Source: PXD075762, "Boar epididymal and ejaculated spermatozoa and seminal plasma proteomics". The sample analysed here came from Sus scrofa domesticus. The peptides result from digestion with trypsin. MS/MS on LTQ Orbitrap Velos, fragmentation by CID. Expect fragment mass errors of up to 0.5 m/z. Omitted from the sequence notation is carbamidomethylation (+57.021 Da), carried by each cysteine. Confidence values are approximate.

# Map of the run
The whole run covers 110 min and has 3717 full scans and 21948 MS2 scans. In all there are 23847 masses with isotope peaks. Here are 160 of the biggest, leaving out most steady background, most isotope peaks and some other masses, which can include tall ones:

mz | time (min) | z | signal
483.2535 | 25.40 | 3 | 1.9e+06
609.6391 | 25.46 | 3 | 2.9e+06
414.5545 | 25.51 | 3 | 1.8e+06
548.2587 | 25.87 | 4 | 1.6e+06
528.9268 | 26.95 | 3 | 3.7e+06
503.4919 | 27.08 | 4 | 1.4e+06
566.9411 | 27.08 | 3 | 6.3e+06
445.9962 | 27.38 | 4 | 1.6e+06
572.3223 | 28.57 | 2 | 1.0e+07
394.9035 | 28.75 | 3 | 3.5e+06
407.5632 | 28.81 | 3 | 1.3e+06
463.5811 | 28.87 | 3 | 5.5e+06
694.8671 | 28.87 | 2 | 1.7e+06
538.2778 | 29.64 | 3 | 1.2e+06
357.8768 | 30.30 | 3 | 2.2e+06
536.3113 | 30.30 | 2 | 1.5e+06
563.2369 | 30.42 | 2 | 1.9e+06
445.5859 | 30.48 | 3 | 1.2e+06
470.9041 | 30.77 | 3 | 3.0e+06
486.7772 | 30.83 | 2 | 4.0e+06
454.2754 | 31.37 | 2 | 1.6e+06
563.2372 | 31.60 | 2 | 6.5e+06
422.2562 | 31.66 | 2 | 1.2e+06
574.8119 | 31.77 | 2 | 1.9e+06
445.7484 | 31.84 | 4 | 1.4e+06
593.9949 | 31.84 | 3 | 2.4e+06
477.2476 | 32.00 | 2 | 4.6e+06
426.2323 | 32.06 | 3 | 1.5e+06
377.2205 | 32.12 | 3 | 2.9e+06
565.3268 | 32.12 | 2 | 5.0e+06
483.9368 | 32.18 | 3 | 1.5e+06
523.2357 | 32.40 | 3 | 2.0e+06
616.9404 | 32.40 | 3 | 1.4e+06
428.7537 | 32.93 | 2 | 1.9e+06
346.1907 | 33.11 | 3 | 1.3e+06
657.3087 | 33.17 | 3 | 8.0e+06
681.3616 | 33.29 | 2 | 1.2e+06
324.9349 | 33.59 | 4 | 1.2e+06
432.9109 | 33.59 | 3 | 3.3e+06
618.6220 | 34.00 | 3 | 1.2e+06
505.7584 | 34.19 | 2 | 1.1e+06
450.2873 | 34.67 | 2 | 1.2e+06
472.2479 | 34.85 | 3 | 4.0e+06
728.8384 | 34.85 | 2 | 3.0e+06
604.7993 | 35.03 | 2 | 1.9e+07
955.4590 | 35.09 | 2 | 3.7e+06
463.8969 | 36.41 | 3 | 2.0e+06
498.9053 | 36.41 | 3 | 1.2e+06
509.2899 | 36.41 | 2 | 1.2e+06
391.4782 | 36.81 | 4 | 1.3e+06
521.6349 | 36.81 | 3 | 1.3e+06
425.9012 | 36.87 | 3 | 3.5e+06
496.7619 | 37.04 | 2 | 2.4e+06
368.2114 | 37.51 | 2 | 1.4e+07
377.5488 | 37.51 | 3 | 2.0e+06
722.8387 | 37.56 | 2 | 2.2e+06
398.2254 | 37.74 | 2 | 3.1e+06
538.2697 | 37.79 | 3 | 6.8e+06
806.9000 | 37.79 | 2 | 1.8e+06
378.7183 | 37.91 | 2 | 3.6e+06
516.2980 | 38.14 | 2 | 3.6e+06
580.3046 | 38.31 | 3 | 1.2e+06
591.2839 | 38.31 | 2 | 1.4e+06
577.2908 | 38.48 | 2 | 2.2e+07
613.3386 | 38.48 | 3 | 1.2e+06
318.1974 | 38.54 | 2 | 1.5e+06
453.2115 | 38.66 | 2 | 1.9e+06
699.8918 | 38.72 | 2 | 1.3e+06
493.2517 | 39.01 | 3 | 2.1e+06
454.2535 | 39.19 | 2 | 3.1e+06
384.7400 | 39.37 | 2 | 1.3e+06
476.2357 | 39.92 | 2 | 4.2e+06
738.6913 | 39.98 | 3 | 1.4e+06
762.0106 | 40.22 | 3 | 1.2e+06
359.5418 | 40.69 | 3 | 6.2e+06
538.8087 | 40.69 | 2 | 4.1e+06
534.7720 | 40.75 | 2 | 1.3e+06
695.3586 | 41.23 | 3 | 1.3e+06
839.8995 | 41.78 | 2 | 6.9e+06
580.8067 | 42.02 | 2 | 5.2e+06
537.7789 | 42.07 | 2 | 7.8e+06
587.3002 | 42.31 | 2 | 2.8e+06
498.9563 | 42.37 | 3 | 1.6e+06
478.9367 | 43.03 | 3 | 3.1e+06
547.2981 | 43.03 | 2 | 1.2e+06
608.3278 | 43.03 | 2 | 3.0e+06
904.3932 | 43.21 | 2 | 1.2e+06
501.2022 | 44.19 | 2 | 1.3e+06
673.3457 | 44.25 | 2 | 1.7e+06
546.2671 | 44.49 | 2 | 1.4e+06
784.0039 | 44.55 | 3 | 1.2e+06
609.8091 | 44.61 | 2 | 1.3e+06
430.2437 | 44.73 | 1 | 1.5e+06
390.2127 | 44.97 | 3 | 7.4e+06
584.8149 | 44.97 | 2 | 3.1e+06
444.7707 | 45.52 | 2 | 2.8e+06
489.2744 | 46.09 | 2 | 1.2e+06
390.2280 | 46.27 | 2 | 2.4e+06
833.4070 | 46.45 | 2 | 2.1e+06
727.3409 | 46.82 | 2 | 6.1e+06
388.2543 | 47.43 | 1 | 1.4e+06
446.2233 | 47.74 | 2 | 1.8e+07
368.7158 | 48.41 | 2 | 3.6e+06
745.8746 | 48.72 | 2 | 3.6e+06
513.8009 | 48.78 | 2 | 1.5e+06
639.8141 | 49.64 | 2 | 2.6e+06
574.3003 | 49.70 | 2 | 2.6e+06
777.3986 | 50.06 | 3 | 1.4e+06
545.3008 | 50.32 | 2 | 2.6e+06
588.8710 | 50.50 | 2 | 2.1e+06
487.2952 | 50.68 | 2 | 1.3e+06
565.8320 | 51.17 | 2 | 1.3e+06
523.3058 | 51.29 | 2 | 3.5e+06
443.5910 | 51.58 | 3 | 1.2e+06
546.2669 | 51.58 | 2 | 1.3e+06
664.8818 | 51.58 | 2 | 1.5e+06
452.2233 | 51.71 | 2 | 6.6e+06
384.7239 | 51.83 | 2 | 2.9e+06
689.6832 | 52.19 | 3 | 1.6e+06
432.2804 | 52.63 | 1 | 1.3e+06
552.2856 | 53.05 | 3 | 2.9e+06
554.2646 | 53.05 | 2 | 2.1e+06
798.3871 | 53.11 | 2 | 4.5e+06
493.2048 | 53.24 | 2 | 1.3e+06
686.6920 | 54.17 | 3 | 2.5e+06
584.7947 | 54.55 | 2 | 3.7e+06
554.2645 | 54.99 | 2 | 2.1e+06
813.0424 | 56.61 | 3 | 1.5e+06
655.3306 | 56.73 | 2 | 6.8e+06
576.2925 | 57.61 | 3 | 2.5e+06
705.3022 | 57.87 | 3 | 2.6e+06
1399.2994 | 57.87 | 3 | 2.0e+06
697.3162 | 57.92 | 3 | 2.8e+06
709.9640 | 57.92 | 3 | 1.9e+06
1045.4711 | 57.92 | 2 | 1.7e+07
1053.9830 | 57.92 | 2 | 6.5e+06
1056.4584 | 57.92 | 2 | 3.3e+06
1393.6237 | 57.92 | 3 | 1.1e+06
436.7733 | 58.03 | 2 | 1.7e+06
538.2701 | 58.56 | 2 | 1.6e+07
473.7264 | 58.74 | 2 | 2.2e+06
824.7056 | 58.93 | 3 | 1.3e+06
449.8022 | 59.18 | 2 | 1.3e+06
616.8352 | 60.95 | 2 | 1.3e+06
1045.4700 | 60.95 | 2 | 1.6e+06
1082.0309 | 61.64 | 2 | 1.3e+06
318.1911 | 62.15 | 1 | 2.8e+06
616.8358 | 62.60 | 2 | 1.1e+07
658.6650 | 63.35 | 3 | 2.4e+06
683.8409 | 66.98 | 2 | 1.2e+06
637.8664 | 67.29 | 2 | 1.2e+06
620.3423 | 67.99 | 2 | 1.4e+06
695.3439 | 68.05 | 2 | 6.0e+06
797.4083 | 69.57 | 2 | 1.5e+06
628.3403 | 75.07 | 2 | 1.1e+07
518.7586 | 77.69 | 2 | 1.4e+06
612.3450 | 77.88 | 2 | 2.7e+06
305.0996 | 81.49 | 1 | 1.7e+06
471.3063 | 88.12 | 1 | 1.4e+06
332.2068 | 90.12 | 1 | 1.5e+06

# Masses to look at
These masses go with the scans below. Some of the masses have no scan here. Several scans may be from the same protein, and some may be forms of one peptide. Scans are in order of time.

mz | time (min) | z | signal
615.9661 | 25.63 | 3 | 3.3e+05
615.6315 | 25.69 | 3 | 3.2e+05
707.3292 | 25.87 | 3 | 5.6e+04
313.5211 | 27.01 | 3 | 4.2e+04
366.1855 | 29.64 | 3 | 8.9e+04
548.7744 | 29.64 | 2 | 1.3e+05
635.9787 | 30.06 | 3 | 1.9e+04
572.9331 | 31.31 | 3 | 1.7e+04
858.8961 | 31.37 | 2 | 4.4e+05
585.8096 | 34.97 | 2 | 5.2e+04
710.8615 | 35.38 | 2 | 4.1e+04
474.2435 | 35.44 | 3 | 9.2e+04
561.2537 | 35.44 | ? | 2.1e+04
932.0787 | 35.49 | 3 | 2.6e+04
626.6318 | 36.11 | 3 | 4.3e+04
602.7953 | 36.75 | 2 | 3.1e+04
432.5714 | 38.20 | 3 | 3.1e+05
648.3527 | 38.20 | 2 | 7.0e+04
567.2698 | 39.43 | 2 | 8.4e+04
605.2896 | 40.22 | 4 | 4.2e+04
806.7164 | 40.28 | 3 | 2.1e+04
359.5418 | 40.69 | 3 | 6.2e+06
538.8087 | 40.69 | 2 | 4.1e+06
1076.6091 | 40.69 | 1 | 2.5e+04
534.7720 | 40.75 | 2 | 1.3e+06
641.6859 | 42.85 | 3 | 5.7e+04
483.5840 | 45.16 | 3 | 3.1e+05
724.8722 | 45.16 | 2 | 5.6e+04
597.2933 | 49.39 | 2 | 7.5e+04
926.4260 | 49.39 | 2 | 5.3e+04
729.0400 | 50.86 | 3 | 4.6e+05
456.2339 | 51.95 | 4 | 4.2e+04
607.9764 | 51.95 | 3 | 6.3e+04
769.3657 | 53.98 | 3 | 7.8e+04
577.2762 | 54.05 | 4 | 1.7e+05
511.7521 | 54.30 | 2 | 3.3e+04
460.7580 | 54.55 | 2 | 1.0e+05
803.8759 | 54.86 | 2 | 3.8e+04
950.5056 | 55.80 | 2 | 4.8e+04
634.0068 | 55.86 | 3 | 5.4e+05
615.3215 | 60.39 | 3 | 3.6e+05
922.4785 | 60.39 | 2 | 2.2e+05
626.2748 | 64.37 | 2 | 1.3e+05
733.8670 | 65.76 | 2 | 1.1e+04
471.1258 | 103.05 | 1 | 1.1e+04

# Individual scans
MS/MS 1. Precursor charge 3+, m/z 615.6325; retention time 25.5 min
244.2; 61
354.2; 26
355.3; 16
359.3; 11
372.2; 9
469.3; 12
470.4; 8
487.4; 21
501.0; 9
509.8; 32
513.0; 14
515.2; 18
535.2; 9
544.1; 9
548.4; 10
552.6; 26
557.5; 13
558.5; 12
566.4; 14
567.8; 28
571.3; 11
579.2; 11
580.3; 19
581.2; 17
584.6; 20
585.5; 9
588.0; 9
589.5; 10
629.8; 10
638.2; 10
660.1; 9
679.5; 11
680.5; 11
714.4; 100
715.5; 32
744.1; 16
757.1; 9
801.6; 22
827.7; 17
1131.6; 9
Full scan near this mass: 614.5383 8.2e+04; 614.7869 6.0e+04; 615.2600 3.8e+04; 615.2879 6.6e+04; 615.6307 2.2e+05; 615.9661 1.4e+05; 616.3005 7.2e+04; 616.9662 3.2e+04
Top candidate: KISGENDNCLVQQDPK
Conf.: high
Protein: Cystatin domain-containing protein (LOC100516119, A0A5G2QWS2)
What each peak is:
  244.2 y2
  359.3 y3
  487.4 y4
  714.4 y6
  827.7 y7
  515.2 b5
  509.8 b9++
  1131.6 b10
  566.4 b10++
  801.6 b14++
  469.3 y4-H2O
  501.0 b9-H2O++
  557.5 b10-H2O++
  744.1 b13++ or b7
  715.5 y6 isotope

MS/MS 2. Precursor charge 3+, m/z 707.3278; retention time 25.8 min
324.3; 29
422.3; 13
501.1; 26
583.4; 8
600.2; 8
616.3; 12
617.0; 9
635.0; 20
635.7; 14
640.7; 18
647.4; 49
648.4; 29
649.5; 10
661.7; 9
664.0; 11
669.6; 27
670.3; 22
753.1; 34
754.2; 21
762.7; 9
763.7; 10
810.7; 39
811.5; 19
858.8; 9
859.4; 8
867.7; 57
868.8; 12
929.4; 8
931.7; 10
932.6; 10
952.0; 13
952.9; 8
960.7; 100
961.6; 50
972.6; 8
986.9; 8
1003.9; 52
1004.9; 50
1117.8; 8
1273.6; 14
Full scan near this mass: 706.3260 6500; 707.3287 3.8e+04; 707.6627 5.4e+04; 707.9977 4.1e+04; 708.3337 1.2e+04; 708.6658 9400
Top candidate: ISGENDNCLVQQDPKM(+15.99)QK
Conf.: high
Protein: Cystatin domain-containing protein (LOC100516119, A0A5G2QWS2)
What each peak is:
  422.3 y3
  647.4 y5
  324.3 y5++
  762.7 y6
  1117.8 y9
  753.1 y12++
  810.7 y13++
  867.7 y14++
  960.7 y16++
  640.7 y16+++
  1003.9 y17++
  501.1 b5

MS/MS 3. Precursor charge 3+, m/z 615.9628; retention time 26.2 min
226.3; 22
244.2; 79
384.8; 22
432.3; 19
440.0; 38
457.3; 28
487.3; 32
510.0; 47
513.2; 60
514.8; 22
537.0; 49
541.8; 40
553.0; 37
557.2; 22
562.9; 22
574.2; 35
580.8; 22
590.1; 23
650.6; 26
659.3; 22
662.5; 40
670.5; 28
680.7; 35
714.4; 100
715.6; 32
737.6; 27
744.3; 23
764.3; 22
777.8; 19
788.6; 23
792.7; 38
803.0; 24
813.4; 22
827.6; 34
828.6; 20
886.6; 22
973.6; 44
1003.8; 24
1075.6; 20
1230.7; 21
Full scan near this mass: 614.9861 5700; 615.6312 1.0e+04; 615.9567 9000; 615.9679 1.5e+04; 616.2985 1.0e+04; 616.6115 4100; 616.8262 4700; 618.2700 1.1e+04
Top candidate: KISGENDNCLVQQDPK with an M+1 precursor
Conf.: very low
Could also be: KISGEN(+0.98)DNCLVQQDPK (very low); KISGENDN(+0.98)CLVQQDPK (very low); KISGENDNCLVQ(+0.98)QDPK (very low)
Protein: Cystatin domain-containing protein (LOC100516119, A0A5G2QWS2), if the peptide is right
What each peak is for the first candidate:
  244.2 y2
  487.3 y4
  714.4 y6
  827.6 y7
  744.3 b7
  510.0 b9++
  1230.7 b11
  226.3 y2-H2O
  557.2 b10-H2O++
  715.6 y6 isotope
  828.6 y7 isotope

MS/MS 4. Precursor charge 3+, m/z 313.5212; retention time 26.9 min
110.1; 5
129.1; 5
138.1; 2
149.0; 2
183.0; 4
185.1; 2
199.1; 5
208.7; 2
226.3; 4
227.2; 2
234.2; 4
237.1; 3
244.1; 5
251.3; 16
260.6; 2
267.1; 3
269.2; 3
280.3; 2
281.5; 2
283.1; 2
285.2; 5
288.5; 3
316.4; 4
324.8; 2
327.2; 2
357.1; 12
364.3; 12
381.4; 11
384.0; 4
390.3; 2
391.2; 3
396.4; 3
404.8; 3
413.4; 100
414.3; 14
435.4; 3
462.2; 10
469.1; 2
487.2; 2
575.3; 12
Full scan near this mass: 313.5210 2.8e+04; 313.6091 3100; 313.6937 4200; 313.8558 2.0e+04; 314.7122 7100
Top candidate: LLHLAM(+15.99)PK
Conf.: high
Protein: Testicular haploid expressed gene protein (SPMAP2, A0A4X1VVR5)
What each peak is:
  244.1 y2
  391.2 y3
  462.2 y4
  575.3 y5
  357.1 y6++
  413.4 y7++
  364.3 b3
  129.1 y1-H2O
  110.1 imm H

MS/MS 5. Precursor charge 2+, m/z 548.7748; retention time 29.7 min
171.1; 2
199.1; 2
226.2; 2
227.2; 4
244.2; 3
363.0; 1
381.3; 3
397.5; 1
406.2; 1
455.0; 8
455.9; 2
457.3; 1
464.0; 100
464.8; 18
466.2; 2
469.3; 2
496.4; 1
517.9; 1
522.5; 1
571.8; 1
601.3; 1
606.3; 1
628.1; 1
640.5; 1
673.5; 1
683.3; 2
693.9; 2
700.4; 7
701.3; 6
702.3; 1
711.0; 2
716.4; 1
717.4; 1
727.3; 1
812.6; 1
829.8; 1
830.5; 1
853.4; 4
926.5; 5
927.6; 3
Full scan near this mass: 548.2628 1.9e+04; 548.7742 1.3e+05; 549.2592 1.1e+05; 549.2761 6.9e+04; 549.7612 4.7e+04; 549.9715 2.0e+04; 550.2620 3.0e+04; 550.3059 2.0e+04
Top candidate: GLPEGFDHPK
Conf.: high
Protein: Sulfide:quinone oxidoreductase, mitochondrial (SQOR, F1SN58)
What each peak is:
  244.2 y2
  381.3 y3
  700.4 y6
  926.5 y8
  464.0 y8++
  853.4 b8
  227.2 y2-NH3
  455.0 y8-H2O++
  927.6 y8 isotope

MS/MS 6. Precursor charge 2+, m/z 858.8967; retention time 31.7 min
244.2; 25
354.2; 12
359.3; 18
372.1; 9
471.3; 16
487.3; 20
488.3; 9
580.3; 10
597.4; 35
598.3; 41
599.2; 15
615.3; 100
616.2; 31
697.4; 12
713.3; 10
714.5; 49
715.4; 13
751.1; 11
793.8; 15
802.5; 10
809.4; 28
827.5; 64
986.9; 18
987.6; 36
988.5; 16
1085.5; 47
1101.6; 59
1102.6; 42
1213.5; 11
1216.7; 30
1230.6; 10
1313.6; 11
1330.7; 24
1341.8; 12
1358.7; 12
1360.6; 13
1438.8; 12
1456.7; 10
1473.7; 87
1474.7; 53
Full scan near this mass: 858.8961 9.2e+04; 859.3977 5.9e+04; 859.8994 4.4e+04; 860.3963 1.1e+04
Compared with scan 1, this peptide measures about 128.10 Da lighter. The peaks in common include that scan's y2, y3, y4, y6 and y7.
Top candidate: ISGENDNCLVQQDPK
Conf.: high
Protein: Cystatin domain-containing protein (LOC100516119, A0A5G2QWS2)
What each peak is:
  244.2 y2
  359.3 y3
  487.3 y4
  615.3 y5
  714.5 y6
  827.5 y7
  987.6 y8
  1101.6 y9
  1216.7 y10
  1330.7 y11
  802.5 y14++
  1230.6 b11
  1358.7 b12
  1473.7 b13
  597.4 y5-H2O
  697.4 y6-NH3
  809.4 y7-H2O
  1313.6 y11-NH3
  598.3 b6-H2O
  713.3 b7-NH3
  1085.5 b10-NH3
  1213.5 b11-NH3
  1456.7 b13-NH3
  715.4 y6 isotope
  988.5 y8 isotope
  1474.7 b13 isotope

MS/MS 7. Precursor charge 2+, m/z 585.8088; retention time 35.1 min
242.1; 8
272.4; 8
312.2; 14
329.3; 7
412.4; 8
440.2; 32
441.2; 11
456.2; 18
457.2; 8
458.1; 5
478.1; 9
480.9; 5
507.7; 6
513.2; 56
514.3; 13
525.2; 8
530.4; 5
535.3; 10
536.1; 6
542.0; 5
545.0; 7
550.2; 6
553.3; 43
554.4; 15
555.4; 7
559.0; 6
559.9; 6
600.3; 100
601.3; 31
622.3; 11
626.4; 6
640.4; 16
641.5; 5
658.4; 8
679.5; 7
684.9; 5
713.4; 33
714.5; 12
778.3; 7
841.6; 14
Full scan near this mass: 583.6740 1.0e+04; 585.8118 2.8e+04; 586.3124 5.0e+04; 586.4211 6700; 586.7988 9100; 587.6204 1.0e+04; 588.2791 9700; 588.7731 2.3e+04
Top candidate: ESLQISGPSPR
Conf.: high
Protein: Theg spermatid protein like (A0A8D1WFC4)
What each peak is:
  272.4 y2
  456.2 y4
  513.2 y5
  600.3 y6
  713.4 y7
  841.6 y8
  478.1 y9++
  658.4 b6
  312.2 b3-H2O
  440.2 b4-H2O
  553.3 b5-H2O
  640.4 b6-H2O
  514.3 y5 isotope
  601.3 y6 isotope
  641.5 b6-H2O isotope
  714.5 y7 isotope

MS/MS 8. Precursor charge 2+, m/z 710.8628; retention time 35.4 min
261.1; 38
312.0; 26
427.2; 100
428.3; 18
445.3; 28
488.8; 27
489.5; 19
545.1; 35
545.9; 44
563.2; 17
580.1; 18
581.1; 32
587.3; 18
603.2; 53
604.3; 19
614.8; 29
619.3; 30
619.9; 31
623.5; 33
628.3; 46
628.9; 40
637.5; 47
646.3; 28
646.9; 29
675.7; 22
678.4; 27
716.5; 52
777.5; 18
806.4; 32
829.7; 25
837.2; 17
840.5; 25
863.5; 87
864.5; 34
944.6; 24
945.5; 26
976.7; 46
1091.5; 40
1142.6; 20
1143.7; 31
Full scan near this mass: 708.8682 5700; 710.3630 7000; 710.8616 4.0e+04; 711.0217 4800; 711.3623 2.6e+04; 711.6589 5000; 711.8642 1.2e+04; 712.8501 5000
Top candidate: ESIDLGKN(+0.98)SSKLE
Conf.: high
Protein: Adrenodoxin, mitochondrial (FDX1, P00258)
What each peak is:
  261.1 y2
  563.2 y5
  678.4 y6
  806.4 y7
  863.5 y8
  976.7 y9
  488.8 y9++
  1091.5 y10
  603.2 y11++
  646.3 y12++
  445.3 b4
  945.5 b9
  581.1 b11++
  312.0 b3-H2O
  427.2 b4-H2O
  840.5 b8-H2O
  1142.6 b11-H2O
  587.3 a6
  637.5 b12++ or y12-H2O++
  428.3 b4-H2O isotope
  864.5 y8 isotope

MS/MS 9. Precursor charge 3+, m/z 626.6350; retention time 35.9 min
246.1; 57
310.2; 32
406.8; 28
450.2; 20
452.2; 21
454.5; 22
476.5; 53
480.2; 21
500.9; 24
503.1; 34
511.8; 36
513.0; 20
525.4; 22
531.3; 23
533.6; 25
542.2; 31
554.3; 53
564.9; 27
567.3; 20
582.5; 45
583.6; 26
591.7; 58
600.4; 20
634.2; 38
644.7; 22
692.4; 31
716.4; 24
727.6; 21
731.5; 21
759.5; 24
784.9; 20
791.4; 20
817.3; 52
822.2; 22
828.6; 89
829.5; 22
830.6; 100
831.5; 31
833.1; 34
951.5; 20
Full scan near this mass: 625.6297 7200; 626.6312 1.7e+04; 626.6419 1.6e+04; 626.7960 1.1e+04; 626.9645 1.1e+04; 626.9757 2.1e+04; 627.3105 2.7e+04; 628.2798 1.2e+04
Top candidate: AM(+31.99)DNMTVRVPEAVADAR
Conf.: medium
Could also be: AMDNM(+31.99)TVRVPEAVADAR (very low)
Protein: Adrenodoxin, mitochondrial (FDX1, P00258)
What each peak is for the first candidate:
  246.1 y2
  531.3 y5
  731.5 y7
  828.6 y8
  542.2 y10++
  591.7 y11++
  822.2 y15++
  951.5 b8
  476.5 b8++
  759.5 b14++
  817.3 b15++
  829.5 y8 isotope

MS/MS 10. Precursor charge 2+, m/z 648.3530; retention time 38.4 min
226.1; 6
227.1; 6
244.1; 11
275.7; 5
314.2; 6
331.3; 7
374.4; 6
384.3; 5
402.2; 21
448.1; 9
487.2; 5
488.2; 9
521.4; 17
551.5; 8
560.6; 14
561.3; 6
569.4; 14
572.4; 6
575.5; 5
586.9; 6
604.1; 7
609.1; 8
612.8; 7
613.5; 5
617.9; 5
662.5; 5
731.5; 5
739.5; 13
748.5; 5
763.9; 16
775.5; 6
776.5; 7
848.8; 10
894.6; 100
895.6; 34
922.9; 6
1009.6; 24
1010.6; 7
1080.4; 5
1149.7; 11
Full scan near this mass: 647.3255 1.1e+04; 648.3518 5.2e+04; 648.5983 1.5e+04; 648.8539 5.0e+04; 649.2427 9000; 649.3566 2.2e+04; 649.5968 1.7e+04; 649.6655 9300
Top candidate: ASQDPYIFKVK
Conf.: high
Protein: Cystatin domain-containing protein (LOC100516119, A0A5G2QWS2)
What each peak is:
  374.4 y3
  521.4 y4
  894.6 y7
  448.1 y7++
  1009.6 y8
  569.4 y9++
  612.8 y10++
  402.2 b4
  662.5 b6
  775.5 b7
  1149.7 b10
  560.6 y9-H2O++
  384.3 b4-H2O
  895.6 y7 isotope
  1010.6 y8 isotope

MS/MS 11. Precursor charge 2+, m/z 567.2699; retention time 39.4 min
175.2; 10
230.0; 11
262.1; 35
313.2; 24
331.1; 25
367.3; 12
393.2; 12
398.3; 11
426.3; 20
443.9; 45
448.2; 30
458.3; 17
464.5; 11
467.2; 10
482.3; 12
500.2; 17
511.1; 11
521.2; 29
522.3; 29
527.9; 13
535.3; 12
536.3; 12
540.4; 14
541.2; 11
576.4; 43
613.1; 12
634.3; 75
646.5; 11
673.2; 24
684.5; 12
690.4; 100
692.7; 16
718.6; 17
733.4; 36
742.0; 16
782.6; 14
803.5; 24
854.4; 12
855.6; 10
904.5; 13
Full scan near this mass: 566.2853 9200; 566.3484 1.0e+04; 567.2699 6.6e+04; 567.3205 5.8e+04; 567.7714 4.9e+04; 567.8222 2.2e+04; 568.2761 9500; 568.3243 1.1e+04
Top candidate: DNTLNQWSR
Conf.: high
Protein: Protein MENT (C4H1orf56, A0A8D0XNL4)
What each peak is:
  175.2 y1
  262.1 y2
  448.2 y3
  576.4 y4
  690.4 y5
  803.5 y6
  904.5 y7
  230.0 b2
  331.1 b3
  673.2 y5-NH3
  313.2 b3-H2O
  426.3 b4-H2O
  540.4 b5-H2O
  854.4 b7-H2O

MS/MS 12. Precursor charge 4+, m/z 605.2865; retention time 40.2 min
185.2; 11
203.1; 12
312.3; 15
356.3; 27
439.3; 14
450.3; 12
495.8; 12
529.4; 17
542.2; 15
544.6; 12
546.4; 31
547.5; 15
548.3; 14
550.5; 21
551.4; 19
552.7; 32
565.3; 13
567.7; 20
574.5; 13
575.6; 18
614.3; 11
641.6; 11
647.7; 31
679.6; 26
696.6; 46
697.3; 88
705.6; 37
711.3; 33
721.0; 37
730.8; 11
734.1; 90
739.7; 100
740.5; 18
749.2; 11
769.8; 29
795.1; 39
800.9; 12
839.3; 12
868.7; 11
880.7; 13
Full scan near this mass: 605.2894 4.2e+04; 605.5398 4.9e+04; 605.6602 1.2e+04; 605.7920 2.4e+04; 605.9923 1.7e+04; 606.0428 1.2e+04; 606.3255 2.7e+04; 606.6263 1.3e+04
Top candidate: TTQFSCNLGQKFEETTADGRK
Conf.: high
Protein: Cytosolic fatty-acid binding proteins domain-containing protein (A0A8D0WWD7)
What each peak is:
  546.4 y5
  439.3 y8++
  641.6 y11++
  705.6 y12++
  734.1 y13++
  739.7 y19+++
  203.1 b2
  565.3 b5
  839.3 b7
  529.4 y5-NH3
  185.2 b2-H2O
  647.7 y17+++ or y6
  696.6 y18+++ or y12-H2O++
  547.5 y5 isotope

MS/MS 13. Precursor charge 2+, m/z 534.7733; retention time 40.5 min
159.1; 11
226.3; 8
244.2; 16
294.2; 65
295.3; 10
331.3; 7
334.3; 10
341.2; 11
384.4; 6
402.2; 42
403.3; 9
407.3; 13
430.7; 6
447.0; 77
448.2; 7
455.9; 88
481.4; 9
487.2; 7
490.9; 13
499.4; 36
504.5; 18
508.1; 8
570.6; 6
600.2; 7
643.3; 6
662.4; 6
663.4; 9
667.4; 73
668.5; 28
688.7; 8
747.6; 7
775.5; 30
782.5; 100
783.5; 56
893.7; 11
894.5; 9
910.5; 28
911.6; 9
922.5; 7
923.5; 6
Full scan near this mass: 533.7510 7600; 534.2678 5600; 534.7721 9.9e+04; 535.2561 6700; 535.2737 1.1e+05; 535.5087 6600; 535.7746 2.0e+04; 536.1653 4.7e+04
Against scan 10, the neutral mass is about 227.16 Da lighter. Recurring here: scan 10's b4, b6 and b7. Shifted by that mass, divided by the ion's charge: that scan's b10 to 922.5 (b8 here), y4 to 294.2 (y2 here), y7 to 667.4 (y5 here), y7++ to 334.3 (y5++ here), y8 to 782.5 (y6 here).
Top candidate: ASQDPYIFK
Conf.: high
Protein: Cystatin domain-containing protein (LOC100516119, A0A5G2QWS2)
What each peak is:
  294.2 y2
  407.3 y3
  667.4 y5
  334.3 y5++
  782.5 y6
  910.5 y7
  455.9 y7++
  499.4 y8++
  159.1 b2
  402.2 b4
  662.4 b6
  775.5 b7
  922.5 b8
  447.0 y7-H2O++
  403.3 b4 isotope
  668.5 y5 isotope
  783.5 y6 isotope
  911.6 y7 isotope

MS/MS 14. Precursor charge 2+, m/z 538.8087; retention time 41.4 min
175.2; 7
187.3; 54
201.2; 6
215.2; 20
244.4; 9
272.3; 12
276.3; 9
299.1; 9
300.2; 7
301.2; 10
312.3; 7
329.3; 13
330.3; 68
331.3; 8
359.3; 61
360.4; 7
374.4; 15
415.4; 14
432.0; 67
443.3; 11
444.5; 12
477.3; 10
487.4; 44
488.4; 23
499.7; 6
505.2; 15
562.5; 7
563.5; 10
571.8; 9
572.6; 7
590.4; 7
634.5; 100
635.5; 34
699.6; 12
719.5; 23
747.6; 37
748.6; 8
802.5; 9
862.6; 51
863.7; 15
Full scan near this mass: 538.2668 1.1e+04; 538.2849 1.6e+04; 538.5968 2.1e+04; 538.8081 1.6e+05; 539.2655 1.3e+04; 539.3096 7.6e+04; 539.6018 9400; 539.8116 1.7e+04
Top candidate: TLDIFKSPR
Conf.: high
Protein: Uncharacterized protein (A0A8D1DL90)
What each peak is:
  175.2 y1
  272.3 y2
  359.3 y3
  487.4 y4
  244.4 y4++
  634.5 y5
  747.6 y6
  374.4 y6++
  862.6 y7
  432.0 y7++
  215.2 b2
  330.3 b3
  443.3 b4
  590.4 b5
  312.3 b3-H2O
  187.3 a2
  415.4 a4
  562.5 a5
  360.4 y3 isotope
  635.5 y5 isotope
  748.6 y6 isotope
  863.7 y7 isotope

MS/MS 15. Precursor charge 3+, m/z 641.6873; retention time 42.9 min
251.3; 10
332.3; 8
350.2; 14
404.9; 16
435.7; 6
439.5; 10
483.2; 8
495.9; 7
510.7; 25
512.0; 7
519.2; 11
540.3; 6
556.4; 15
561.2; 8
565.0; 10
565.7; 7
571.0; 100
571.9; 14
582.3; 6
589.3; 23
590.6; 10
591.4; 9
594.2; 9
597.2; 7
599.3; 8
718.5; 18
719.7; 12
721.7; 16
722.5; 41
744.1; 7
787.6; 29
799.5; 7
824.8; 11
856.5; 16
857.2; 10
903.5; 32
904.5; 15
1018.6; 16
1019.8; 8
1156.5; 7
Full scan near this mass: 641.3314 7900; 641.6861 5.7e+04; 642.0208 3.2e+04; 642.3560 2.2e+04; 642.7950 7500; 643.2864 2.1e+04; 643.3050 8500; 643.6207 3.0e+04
Top candidate: LVHLQKWN(+0.98)GQETTLVR
Conf.: medium
Could also be: LVHLQKWNGQ(+0.98)ETTLVR (very low)
Protein: Fatty acid-binding protein, heart (FABP3, O02772)
What each peak is for the first candidate:
  589.3 y5
  903.5 y8
  1018.6 y9
  787.6 y13++
  571.0 y14+++
  350.2 b3
  510.7 b8++
  332.3 b3-H2O
  718.5 y6 or b12++
  904.5 y8 isotope
  1019.8 y9 isotope

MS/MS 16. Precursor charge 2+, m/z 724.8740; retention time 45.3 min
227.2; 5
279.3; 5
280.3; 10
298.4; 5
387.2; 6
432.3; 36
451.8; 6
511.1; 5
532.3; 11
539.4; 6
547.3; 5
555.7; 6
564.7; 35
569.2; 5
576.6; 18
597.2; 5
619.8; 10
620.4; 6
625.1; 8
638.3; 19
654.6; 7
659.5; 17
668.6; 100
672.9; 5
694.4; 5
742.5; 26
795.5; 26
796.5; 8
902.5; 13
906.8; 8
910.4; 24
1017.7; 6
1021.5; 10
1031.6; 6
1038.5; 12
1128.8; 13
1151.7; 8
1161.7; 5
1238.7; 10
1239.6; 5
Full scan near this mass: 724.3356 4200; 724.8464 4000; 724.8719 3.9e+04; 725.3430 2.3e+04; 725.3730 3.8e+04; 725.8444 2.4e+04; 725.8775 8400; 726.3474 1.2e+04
Top candidate: IPSLQDTFDKER
Conf.: high
Protein: Mitochondria-eating protein (SPATA18, D5K8A2)
What each peak is:
  432.3 y3
  547.3 y4
  694.4 y5
  795.5 y6
  910.4 y7
  1038.5 y8
  1151.7 y9
  576.6 y9++
  1238.7 y10
  619.8 y10++
  668.6 y11++
  298.4 b3
  539.4 b5
  654.6 b6
  902.5 b8
  1017.7 b9
  1021.5 y8-NH3
  659.5 y11-H2O++
  280.3 b3-H2O
  796.5 y6 isotope
  1239.6 y10 isotope

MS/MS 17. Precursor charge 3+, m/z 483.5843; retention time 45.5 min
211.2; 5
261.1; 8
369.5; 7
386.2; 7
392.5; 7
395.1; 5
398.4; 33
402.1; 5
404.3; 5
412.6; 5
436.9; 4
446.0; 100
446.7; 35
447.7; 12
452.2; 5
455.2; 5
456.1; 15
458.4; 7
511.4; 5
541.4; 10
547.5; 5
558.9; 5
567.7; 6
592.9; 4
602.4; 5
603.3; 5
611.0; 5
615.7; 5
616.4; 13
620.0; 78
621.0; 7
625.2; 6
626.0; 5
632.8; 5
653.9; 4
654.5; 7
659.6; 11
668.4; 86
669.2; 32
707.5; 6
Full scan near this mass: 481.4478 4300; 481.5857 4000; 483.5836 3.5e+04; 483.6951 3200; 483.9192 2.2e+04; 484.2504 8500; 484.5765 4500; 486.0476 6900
Same neutral mass as scan 16, in a different charge state and at about the same time. Recurring here: that scan's b6, y10++ and y11++.
Top candidate: IPSLQDTFDKER
Conf.: fairly high
Protein: Mitochondria-eating protein (SPATA18, D5K8A2)
What each peak is:
  398.4 y6++
  456.1 y7++
  620.0 y10++
  668.4 y11++
  446.0 y11+++
  211.2 b2
  654.5 b6
  659.6 y11-H2O++ or y11-NH3++

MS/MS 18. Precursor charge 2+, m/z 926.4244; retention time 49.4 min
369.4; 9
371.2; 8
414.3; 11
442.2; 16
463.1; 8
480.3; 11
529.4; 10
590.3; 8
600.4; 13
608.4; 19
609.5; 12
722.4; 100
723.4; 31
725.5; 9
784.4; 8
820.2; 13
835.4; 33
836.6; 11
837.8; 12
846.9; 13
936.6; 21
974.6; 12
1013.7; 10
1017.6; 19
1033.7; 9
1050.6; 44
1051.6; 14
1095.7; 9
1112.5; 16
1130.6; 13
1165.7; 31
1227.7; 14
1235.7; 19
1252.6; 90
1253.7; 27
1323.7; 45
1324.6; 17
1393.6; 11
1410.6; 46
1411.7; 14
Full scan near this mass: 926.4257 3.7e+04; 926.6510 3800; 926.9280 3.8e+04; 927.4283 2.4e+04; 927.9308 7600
Top candidate: AAADLSASDNTLNQW(+31.99)SR
Conf.: fairly high
Protein: Protein MENT (C4H1orf56, A0A8D0XNL4)
What each peak is:
  480.3 y3
  608.4 y4
  722.4 y5
  835.4 y6
  936.6 y7
  1050.6 y8
  1165.7 y9
  1252.6 y10
  1323.7 y11
  1410.6 y12
  820.2 y14++
  442.2 b5
  529.4 b6
  600.4 b7
  1017.6 b11
  1130.6 b12
  463.1 y3-NH3
  590.3 y4-H2O
  1235.7 y10-NH3
  784.4 b9-H2O
  1112.5 b12-H2O
  1227.7 b13-NH3
  414.3 a5
  723.4 y5 isotope
  836.6 y6 isotope
  1051.6 y8 isotope
  1253.7 y10 isotope
  1324.6 y11 isotope
  1411.7 y12 isotope

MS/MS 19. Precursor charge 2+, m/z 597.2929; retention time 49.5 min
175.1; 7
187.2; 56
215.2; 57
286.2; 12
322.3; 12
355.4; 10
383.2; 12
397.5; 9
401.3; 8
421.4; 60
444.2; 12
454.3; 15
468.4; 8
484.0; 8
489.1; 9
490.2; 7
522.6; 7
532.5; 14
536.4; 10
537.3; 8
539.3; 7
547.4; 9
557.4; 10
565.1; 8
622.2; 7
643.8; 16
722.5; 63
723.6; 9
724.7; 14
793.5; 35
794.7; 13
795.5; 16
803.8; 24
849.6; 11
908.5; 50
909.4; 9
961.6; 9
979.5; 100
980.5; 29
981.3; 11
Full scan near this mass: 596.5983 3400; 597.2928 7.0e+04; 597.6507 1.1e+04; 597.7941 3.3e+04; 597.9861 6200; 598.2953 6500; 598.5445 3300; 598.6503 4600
Top candidate: TLADAEGDVFR
Conf.: high
Protein: Methylmalonate-semialdehyde/malonate-semialdehyde dehydrogenase [acylating], mitochondrial (ALDH6A1, A0A8D1DYX8)
What each peak is:
  175.1 y1
  322.3 y2
  421.4 y3
  536.4 y4
  722.5 y6
  793.5 y7
  397.5 y7++
  908.5 y8
  979.5 y9
  215.2 b2
  286.2 b3
  401.3 b4
  961.6 y9-H2O
  383.2 b4-H2O
  454.3 b5-H2O
  187.2 a2
  723.6 y6 isotope
  794.7 y7 isotope
  909.4 y8 isotope
  980.5 y9 isotope

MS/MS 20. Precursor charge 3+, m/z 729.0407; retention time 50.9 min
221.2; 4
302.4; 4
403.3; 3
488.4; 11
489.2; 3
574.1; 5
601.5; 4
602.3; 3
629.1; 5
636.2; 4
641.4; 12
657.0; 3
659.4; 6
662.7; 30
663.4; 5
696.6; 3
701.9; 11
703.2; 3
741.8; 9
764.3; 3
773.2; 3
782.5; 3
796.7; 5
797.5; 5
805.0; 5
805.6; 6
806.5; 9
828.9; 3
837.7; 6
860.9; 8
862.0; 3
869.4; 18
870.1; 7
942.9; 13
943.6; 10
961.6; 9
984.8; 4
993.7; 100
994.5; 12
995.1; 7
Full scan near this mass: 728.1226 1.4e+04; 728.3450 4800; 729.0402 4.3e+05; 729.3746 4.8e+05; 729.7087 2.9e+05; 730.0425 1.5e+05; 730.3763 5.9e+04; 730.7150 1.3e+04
Top candidate: unassigned

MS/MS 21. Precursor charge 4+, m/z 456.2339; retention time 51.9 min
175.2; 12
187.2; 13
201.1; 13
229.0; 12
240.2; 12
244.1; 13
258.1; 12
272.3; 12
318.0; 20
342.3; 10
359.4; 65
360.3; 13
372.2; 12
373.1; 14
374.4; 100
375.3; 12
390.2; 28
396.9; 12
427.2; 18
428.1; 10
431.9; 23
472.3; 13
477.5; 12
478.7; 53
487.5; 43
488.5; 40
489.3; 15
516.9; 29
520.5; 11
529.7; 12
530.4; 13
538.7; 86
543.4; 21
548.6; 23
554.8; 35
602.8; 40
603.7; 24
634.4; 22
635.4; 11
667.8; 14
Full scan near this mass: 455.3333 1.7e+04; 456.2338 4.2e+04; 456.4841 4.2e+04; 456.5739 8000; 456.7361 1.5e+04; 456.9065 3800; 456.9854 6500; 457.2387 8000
Against scan 14, the neutral mass is about 745.30 Da heavier. The peaks in common include that scan's y1, y2, y3, y4, y5 and y7++.
Top candidate: CNDVEKTLDIFKSPR
Conf.: high
Protein: Uncharacterized protein (A0A8D1DL90)
What each peak is:
  175.2 y1
  272.3 y2
  359.4 y3
  487.5 y4
  634.4 y5
  318.0 y5++
  431.9 y7++
  602.8 y10++
  478.7 y12+++
  554.8 y14+++
  390.2 b3
  342.3 y3-NH3
  372.2 b3-H2O
  538.7 b9++ or y9++
  360.3 y3 isotope
  635.4 y5 isotope

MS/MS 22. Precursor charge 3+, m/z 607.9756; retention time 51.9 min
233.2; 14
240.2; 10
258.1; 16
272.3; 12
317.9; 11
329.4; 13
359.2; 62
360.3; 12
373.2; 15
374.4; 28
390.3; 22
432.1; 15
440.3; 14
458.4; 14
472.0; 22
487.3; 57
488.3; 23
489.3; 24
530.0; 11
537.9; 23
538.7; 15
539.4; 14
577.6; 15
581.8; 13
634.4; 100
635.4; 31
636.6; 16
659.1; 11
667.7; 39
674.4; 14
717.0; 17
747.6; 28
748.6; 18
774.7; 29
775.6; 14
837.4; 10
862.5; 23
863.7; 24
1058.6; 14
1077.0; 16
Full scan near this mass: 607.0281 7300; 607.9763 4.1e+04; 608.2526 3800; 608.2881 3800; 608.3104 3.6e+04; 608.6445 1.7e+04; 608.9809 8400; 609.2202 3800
Same neutral mass as scan 21, in a different charge state and at about the same time. The peaks in common include scan 21's b3, y2, y3, y4, y5, y5++ and y7++.
Top candidate: CNDVEKTLDIFKSPR
Conf.: high
Protein: Uncharacterized protein (A0A8D1DL90)
What each peak is:
  272.3 y2
  359.2 y3
  487.3 y4
  634.4 y5
  317.9 y5++
  747.6 y6
  862.5 y7
  432.1 y7++
  667.7 y11++
  717.0 y12++
  774.7 y13++
  390.3 b3
  489.3 b4
  258.1 b2-NH3
  360.3 y3 isotope
  635.4 y5 isotope

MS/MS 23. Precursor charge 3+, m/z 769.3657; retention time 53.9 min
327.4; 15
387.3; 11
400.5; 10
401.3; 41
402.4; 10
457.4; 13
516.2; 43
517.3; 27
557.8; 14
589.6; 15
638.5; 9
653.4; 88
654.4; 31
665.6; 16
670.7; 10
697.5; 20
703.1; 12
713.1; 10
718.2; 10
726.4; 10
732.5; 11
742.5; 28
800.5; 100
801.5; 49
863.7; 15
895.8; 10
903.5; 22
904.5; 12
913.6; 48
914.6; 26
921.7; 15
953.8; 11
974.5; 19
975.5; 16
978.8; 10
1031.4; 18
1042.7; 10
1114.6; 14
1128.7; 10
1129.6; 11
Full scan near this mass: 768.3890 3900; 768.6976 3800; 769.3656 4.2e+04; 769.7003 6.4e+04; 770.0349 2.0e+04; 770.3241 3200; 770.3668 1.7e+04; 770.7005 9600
Top candidate: LSCRPCEAGM(+15.99)SQLFHDLLR
Conf.: high
Protein: Uncharacterized protein (A0A8D1DL90)
What each peak is:
  401.3 y3
  653.4 y5
  327.4 y5++
  800.5 y6
  913.6 y7
  457.4 y7++
  1128.7 y9
  638.5 y10++
  903.5 b7
  974.5 b8
  1031.4 b9
  697.5 b12++
  953.8 b16++
  516.2 b9++ or y4
  895.8 y15++ or b15++
  402.4 y3 isotope
  654.4 y5 isotope
  801.5 y6 isotope
  904.5 b7 isotope
  914.6 y7 isotope

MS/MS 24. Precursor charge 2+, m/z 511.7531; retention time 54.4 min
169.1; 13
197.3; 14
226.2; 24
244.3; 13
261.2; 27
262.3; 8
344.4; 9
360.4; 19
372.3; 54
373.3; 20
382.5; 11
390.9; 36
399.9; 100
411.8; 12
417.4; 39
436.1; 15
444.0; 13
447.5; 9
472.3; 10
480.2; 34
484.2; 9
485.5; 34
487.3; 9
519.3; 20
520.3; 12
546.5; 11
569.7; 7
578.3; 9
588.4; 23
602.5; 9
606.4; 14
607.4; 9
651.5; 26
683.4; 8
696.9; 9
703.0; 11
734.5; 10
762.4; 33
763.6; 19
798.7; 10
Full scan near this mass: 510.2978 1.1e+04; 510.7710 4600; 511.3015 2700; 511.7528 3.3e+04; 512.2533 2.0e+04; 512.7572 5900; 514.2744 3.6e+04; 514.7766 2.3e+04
Top candidate: (-17.03)-QLFM(+15.99)SGVNK
Conf.: high
Protein: ADP/ATP translocase (SLC25A31, F1RRA6)
What each peak is:
  261.2 y2
  360.4 y3
  417.4 y4
  651.5 y6
  399.9 y7++
  372.3 b3
  519.3 b4
  606.4 b5
  762.4 b7
  244.3 y2-NH3
  390.9 y7-H2O++
  588.4 b5-H2O
  197.3 a2
  763.6 b7 isotope

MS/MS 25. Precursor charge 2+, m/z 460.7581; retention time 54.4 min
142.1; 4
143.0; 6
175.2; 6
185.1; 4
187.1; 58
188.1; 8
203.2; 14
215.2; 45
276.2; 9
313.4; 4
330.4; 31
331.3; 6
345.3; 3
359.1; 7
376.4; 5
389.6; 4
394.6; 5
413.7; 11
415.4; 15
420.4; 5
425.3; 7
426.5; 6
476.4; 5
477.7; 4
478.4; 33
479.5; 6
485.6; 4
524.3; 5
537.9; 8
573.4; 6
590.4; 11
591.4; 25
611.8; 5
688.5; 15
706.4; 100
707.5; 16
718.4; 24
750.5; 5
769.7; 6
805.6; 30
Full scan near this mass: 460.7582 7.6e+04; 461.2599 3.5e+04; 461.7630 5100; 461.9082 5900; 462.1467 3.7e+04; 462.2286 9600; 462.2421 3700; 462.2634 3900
Against scan 14, this peptide measures about 156.10 Da lighter. The peaks in common include that scan's b2, b3 and b5. Shifted by that mass: that scan's y3 to 203.2 (y2 here), y5 to 478.4 (y4 here), y6 to 591.4 (y5 here), y7 to 706.4 (y6 here).
Top candidate: TLDIFKSP
Conf.: high
Protein: Uncharacterized protein (A0A8D1DL90)
What each peak is:
  203.2 y2
  478.4 y4
  591.4 y5
  706.4 y6
  215.2 b2
  330.4 b3
  590.4 b5
  718.4 b6
  805.6 b7
  185.1 y2-H2O
  573.4 y5-H2O
  688.5 y6-H2O
  425.3 b4-H2O
  187.1 a2
  415.4 a4
  479.5 y4 isotope
  707.5 y6 isotope

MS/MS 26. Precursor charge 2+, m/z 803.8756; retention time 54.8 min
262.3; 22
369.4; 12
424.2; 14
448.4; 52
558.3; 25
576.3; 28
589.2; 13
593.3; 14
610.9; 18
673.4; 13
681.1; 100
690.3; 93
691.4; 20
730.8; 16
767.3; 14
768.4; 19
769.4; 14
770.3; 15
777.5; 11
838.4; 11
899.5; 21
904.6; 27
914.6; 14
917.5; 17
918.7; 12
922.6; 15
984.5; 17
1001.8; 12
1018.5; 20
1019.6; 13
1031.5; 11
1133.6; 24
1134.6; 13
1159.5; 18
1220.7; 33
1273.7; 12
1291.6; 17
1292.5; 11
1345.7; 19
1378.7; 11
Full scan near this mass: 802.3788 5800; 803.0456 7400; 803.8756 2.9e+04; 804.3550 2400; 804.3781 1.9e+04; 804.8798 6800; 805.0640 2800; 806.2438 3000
Against scan 11, the neutral mass is about 473.21 Da heavier. Recurring here: scan 11's y2, y3, y4, y5 and y7.
Top candidate: DLSASDNTLNQWSR
Conf.: high
Protein: Protein MENT (C4H1orf56, A0A8D0XNL4)
What each peak is:
  262.3 y2
  448.4 y3
  576.3 y4
  690.3 y5
  904.6 y7
  1018.5 y8
  1133.6 y9
  1220.7 y10
  610.9 y10++
  1291.6 y11
  1378.7 y12
  589.2 b6
  917.5 b9
  1031.5 b10
  1159.5 b11
  1345.7 b12
  673.4 y5-NH3
  1273.7 y11-H2O
  681.1 y12-H2O++
  369.4 b4-H2O
  899.5 b9-H2O
  558.3 y4-H2O or y9-H2O++
  691.4 y5 isotope
  1019.6 y8 isotope
  1134.6 y9 isotope
  1292.5 y11 isotope

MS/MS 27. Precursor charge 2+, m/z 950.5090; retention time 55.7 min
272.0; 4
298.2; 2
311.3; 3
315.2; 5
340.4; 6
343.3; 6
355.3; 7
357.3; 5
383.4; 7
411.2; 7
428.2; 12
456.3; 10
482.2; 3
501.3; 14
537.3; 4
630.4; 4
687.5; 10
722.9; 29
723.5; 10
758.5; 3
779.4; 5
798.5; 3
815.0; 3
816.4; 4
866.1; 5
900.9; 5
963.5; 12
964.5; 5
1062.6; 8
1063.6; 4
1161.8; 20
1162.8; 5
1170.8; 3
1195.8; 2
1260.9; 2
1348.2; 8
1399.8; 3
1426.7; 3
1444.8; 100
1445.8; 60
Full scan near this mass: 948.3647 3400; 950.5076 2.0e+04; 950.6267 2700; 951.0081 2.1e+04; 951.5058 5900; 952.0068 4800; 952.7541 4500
Top candidate: VGDAIPSVVVFEGEPEKK
Conf.: high
Protein: Peroxiredoxin-5 (PRDX5, A0A8D1M4N8)
What each peak is:
  501.3 y4
  630.4 y5
  687.5 y6
  816.4 y7
  963.5 y8
  1062.6 y9
  1161.8 y10
  1260.9 y11
  1444.8 y13
  722.9 y13++
  779.4 y14++
  815.0 y15++
  343.3 b4
  456.3 b5
  1399.8 b14
  798.5 y7-H2O
  1195.8 b12-H2O
  315.2 a4
  428.2 a5
  964.5 y8 isotope
  1063.6 y9 isotope
  1162.8 y10 isotope
  1445.8 y13 isotope

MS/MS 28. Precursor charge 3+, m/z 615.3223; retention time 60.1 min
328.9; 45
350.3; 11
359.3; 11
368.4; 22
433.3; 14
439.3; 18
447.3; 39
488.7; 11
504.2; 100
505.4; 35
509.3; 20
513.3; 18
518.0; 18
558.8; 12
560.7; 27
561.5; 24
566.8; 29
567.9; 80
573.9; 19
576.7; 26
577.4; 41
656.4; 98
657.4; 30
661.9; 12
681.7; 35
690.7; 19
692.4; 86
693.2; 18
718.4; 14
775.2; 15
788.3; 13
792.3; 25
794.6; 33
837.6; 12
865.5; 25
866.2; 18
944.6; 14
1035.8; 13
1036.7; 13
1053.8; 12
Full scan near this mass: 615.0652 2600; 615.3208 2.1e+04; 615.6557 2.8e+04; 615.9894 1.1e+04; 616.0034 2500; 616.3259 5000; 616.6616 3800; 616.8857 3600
Top candidate: AGPAAAELLASTVSTGGQSR
Conf.: high
Protein: Protein MENT (C4H1orf56, A0A8D0XNL4)
What each peak is:
  447.3 y4
  504.2 y5
  692.4 y7
  368.4 b5
  439.3 b6
  794.6 b9
  865.5 b10
  433.3 b10++
  1053.8 b12
  576.7 b13++
  792.3 b18++
  567.9 b13-H2O++
  661.9 b15-H2O++
  505.4 y5 isotope
  693.2 y7 isotope

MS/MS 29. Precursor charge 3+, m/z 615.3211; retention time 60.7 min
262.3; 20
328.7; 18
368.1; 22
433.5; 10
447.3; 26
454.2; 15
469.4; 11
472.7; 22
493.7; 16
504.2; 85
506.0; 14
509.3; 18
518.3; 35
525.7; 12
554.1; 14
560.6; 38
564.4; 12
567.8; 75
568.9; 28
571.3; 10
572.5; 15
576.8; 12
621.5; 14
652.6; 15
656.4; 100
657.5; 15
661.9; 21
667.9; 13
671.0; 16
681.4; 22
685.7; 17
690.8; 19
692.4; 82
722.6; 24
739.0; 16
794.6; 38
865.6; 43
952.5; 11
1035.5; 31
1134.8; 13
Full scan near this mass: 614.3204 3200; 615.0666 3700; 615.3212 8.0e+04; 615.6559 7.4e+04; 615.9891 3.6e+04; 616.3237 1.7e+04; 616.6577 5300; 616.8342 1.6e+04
The same precursor as scan 28. Shared peaks include scan 28's b5, b9, b10, b10++, b13++, y4, y5 and y7.
Top candidate: AGPAAAELLASTVSTGGQSR
Conf.: high
Protein: Protein MENT (C4H1orf56, A0A8D0XNL4)
What each peak is:
  262.3 y2
  447.3 y4
  504.2 y5
  692.4 y7
  525.7 y11++
  739.0 y15++
  368.1 b5
  681.4 b8
  794.6 b9
  865.6 b10
  433.5 b10++
  952.5 b11
  576.8 b13++
  671.0 b15++
  518.3 b12-H2O++
  1134.8 b13-H2O
  567.8 b13-H2O++
  661.9 b15-H2O++

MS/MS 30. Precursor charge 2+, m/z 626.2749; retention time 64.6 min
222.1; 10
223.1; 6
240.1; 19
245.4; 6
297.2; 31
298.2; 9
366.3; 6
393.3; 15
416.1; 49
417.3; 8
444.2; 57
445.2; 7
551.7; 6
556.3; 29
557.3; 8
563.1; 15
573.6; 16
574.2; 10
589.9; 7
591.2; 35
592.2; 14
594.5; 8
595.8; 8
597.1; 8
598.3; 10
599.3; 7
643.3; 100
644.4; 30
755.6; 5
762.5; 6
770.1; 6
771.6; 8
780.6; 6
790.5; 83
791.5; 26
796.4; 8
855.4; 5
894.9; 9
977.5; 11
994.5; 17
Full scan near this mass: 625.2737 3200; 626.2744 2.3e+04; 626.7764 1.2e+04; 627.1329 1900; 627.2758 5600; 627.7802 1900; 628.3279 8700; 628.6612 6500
Top candidate: EQGFFSYW(+31.99)R
Conf.: fairly high
Protein: ADP/ATP translocase (SLC25A31, F1RRA6)
What each peak is:
  393.3 y2
  556.3 y3
  643.3 y4
  790.5 y5
  994.5 y7
  977.5 y7-NH3
  240.1 b2-H2O
  297.2 b3-H2O
  444.2 b4-H2O
  591.2 b5-H2O
  557.3 y3 isotope
  644.4 y4 isotope
  791.5 y5 isotope

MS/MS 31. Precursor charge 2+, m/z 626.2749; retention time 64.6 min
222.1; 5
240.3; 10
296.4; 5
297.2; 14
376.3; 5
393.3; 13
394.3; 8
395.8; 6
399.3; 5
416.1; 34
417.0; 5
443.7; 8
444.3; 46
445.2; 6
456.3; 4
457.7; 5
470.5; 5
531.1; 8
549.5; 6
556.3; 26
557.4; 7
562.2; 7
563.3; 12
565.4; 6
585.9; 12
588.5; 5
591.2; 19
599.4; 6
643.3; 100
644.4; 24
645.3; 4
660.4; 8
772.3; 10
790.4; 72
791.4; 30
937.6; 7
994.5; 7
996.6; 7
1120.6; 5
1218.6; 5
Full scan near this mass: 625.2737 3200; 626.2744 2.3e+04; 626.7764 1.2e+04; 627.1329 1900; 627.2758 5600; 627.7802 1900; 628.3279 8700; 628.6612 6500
Same precursor as scan 30 and at about the same time. Shared peaks include that scan's y2, y3, y4, y5 and y7.
Top candidate: EQGFFSYW(+31.99)R
Conf.: fairly high
Protein: ADP/ATP translocase (SLC25A31, F1RRA6)
What each peak is:
  393.3 y2
  556.3 y3
  643.3 y4
  790.4 y5
  395.8 y5++
  937.6 y6
  994.5 y7
  376.3 y2-NH3
  240.3 b2-H2O
  297.2 b3-H2O
  444.3 b4-H2O
  591.2 b5-H2O
  557.4 y3 isotope
  644.4 y4 isotope
  791.4 y5 isotope

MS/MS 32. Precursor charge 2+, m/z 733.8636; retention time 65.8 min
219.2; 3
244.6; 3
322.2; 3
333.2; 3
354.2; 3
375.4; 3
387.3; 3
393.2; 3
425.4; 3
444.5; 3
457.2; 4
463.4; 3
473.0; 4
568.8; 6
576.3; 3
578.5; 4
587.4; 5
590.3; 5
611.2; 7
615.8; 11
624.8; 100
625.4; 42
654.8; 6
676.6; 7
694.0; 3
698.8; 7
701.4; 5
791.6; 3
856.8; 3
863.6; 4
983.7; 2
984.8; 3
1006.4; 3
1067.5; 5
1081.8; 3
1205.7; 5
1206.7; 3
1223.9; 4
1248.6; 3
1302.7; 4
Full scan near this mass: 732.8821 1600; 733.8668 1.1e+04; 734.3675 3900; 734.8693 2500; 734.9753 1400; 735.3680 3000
Top candidate: AFPAW(+31.99)ADTSILSR
Conf.: fairly high
Protein: Methylmalonate-semialdehyde/malonate-semialdehyde dehydrogenase [acylating], mitochondrial (ALDH6A1, A0A8D1DYX8)
What each peak is:
  375.4 y3
  1248.6 y11
  624.8 y11++
  219.2 b2
  387.3 b4
  1205.7 b11
  615.8 y11-H2O++
  587.4 b5-H2O
  1206.7 b11 isotope

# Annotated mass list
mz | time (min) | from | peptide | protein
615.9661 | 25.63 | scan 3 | KISGENDNCLVQQDPK with an M+1 precursor (only a guess) | Cystatin domain-containing protein (A0A5G2QWS2), if the peptide is right
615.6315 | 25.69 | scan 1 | KISGENDNCLVQQDPK | Cystatin domain-containing protein (A0A5G2QWS2)
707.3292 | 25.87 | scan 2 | ISGENDNCLVQQDPKM(+15.99)QK | Cystatin domain-containing protein (A0A5G2QWS2)
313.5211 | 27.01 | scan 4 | LLHLAM(+15.99)PK | SPMAP2
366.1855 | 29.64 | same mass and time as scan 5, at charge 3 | GLPEGFDHPK | SQOR
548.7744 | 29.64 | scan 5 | GLPEGFDHPK | SQOR
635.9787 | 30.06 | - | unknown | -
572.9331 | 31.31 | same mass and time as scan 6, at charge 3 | ISGENDNCLVQQDPK | Cystatin domain-containing protein (A0A5G2QWS2)
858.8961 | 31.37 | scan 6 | ISGENDNCLVQQDPK | Cystatin domain-containing protein (A0A5G2QWS2)
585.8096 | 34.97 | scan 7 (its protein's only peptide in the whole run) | ESLQISGPSPR | Theg spermatid protein like (A0A8D1WFC4) (rests on one peptide)
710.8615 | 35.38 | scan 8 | ESIDLGKN(+0.98)SSKLE | FDX1
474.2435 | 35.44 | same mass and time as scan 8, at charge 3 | ESIDLGKN(+0.98)SSKLE | FDX1
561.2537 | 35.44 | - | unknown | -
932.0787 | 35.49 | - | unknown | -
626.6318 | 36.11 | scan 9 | AM(+31.99)DNMTVRVPEAVADAR (site uncertain) | FDX1
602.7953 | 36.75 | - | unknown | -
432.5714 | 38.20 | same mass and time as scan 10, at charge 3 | ASQDPYIFKVK | Cystatin domain-containing protein (A0A5G2QWS2)
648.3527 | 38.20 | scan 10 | ASQDPYIFKVK | Cystatin domain-containing protein (A0A5G2QWS2)
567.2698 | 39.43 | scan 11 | DNTLNQWSR | C4H1orf56
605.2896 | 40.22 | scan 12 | TTQFSCNLGQKFEETTADGRK | Cytosolic fatty-acid binding proteins domain-containing protein (A0A8D0WWD7)
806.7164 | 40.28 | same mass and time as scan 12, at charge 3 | TTQFSCNLGQKFEETTADGRK | Cytosolic fatty-acid binding proteins domain-containing protein (A0A8D0WWD7)
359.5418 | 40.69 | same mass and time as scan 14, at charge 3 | TLDIFKSPR | Uncharacterized protein (A0A8D1DL90)
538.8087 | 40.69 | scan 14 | TLDIFKSPR | Uncharacterized protein (A0A8D1DL90)
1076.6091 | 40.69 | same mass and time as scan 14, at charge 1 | TLDIFKSPR | Uncharacterized protein (A0A8D1DL90)
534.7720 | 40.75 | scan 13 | ASQDPYIFK | Cystatin domain-containing protein (A0A5G2QWS2)
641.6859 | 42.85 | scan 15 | LVHLQKWN(+0.98)GQETTLVR (site uncertain) | FABP3
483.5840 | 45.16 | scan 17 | IPSLQDTFDKER | SPATA18
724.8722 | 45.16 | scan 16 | IPSLQDTFDKER | SPATA18
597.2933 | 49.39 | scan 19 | TLADAEGDVFR | ALDH6A1
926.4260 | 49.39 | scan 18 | AAADLSASDNTLNQW(+31.99)SR | C4H1orf56
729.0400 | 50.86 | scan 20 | unknown | -
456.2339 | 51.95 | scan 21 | CNDVEKTLDIFKSPR | Uncharacterized protein (A0A8D1DL90)
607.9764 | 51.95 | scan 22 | CNDVEKTLDIFKSPR | Uncharacterized protein (A0A8D1DL90)
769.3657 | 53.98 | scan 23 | LSCRPCEAGM(+15.99)SQLFHDLLR | Uncharacterized protein (A0A8D1DL90)
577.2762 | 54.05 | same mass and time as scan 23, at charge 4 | LSCRPCEAGM(+15.99)SQLFHDLLR | Uncharacterized protein (A0A8D1DL90)
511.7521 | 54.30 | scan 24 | (-17.03)-QLFM(+15.99)SGVNK | SLC25A31
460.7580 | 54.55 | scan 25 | TLDIFKSP | Uncharacterized protein (A0A8D1DL90)
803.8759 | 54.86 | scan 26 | DLSASDNTLNQWSR | C4H1orf56
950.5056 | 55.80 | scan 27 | VGDAIPSVVVFEGEPEKK | PRDX5
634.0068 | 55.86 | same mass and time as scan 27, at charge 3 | VGDAIPSVVVFEGEPEKK | PRDX5
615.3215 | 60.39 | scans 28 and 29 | AGPAAAELLASTVSTGGQSR | C4H1orf56
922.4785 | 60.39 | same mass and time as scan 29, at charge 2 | AGPAAAELLASTVSTGGQSR | C4H1orf56
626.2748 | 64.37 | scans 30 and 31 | EQGFFSYW(+31.99)R | SLC25A31
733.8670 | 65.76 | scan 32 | AFPAW(+31.99)ADTSILSR | ALDH6A1
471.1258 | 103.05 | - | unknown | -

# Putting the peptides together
- Scans 1, 2, 6, 10 and 13: 5 peptides of Cystatin domain-containing protein (LOC100516119, A0A5G2QWS2). These scans cover residues 103-113 and 141-159 of its 186 residues. Scan 3 may belong here too.
- Scans 8 and 9: 2 peptides of Adrenodoxin, mitochondrial (FDX1, P00258). These scans cover residues 157-186 of its 186 residues.
- Scans 11, 18, 26, 28 and 29: 4 peptides of Protein MENT (C4H1orf56, A0A8D0XNL4). These scans cover residues 78-97 and 160-176 of its 349 residues.
- Scans 14, 21, 22, 23 and 25: 4 peptides of Uncharacterized protein (A0A8D1DL90). These scans cover residues 227-245 and 255-269 of its 269 residues.
- Scans 19 and 32: 2 peptides of Methylmalonate-semialdehyde/malonate-semialdehyde dehydrogenase [acylating], mitochondrial (ALDH6A1, A0A8D1DYX8). These scans cover residues 88-100 and 129-139 of its 534 residues.
- Scans 24, 30 and 31: 2 peptides of ADP/ATP translocase (SLC25A31, F1RRA6). These scans cover residues 80-88 and 113-121 of its 323 residues.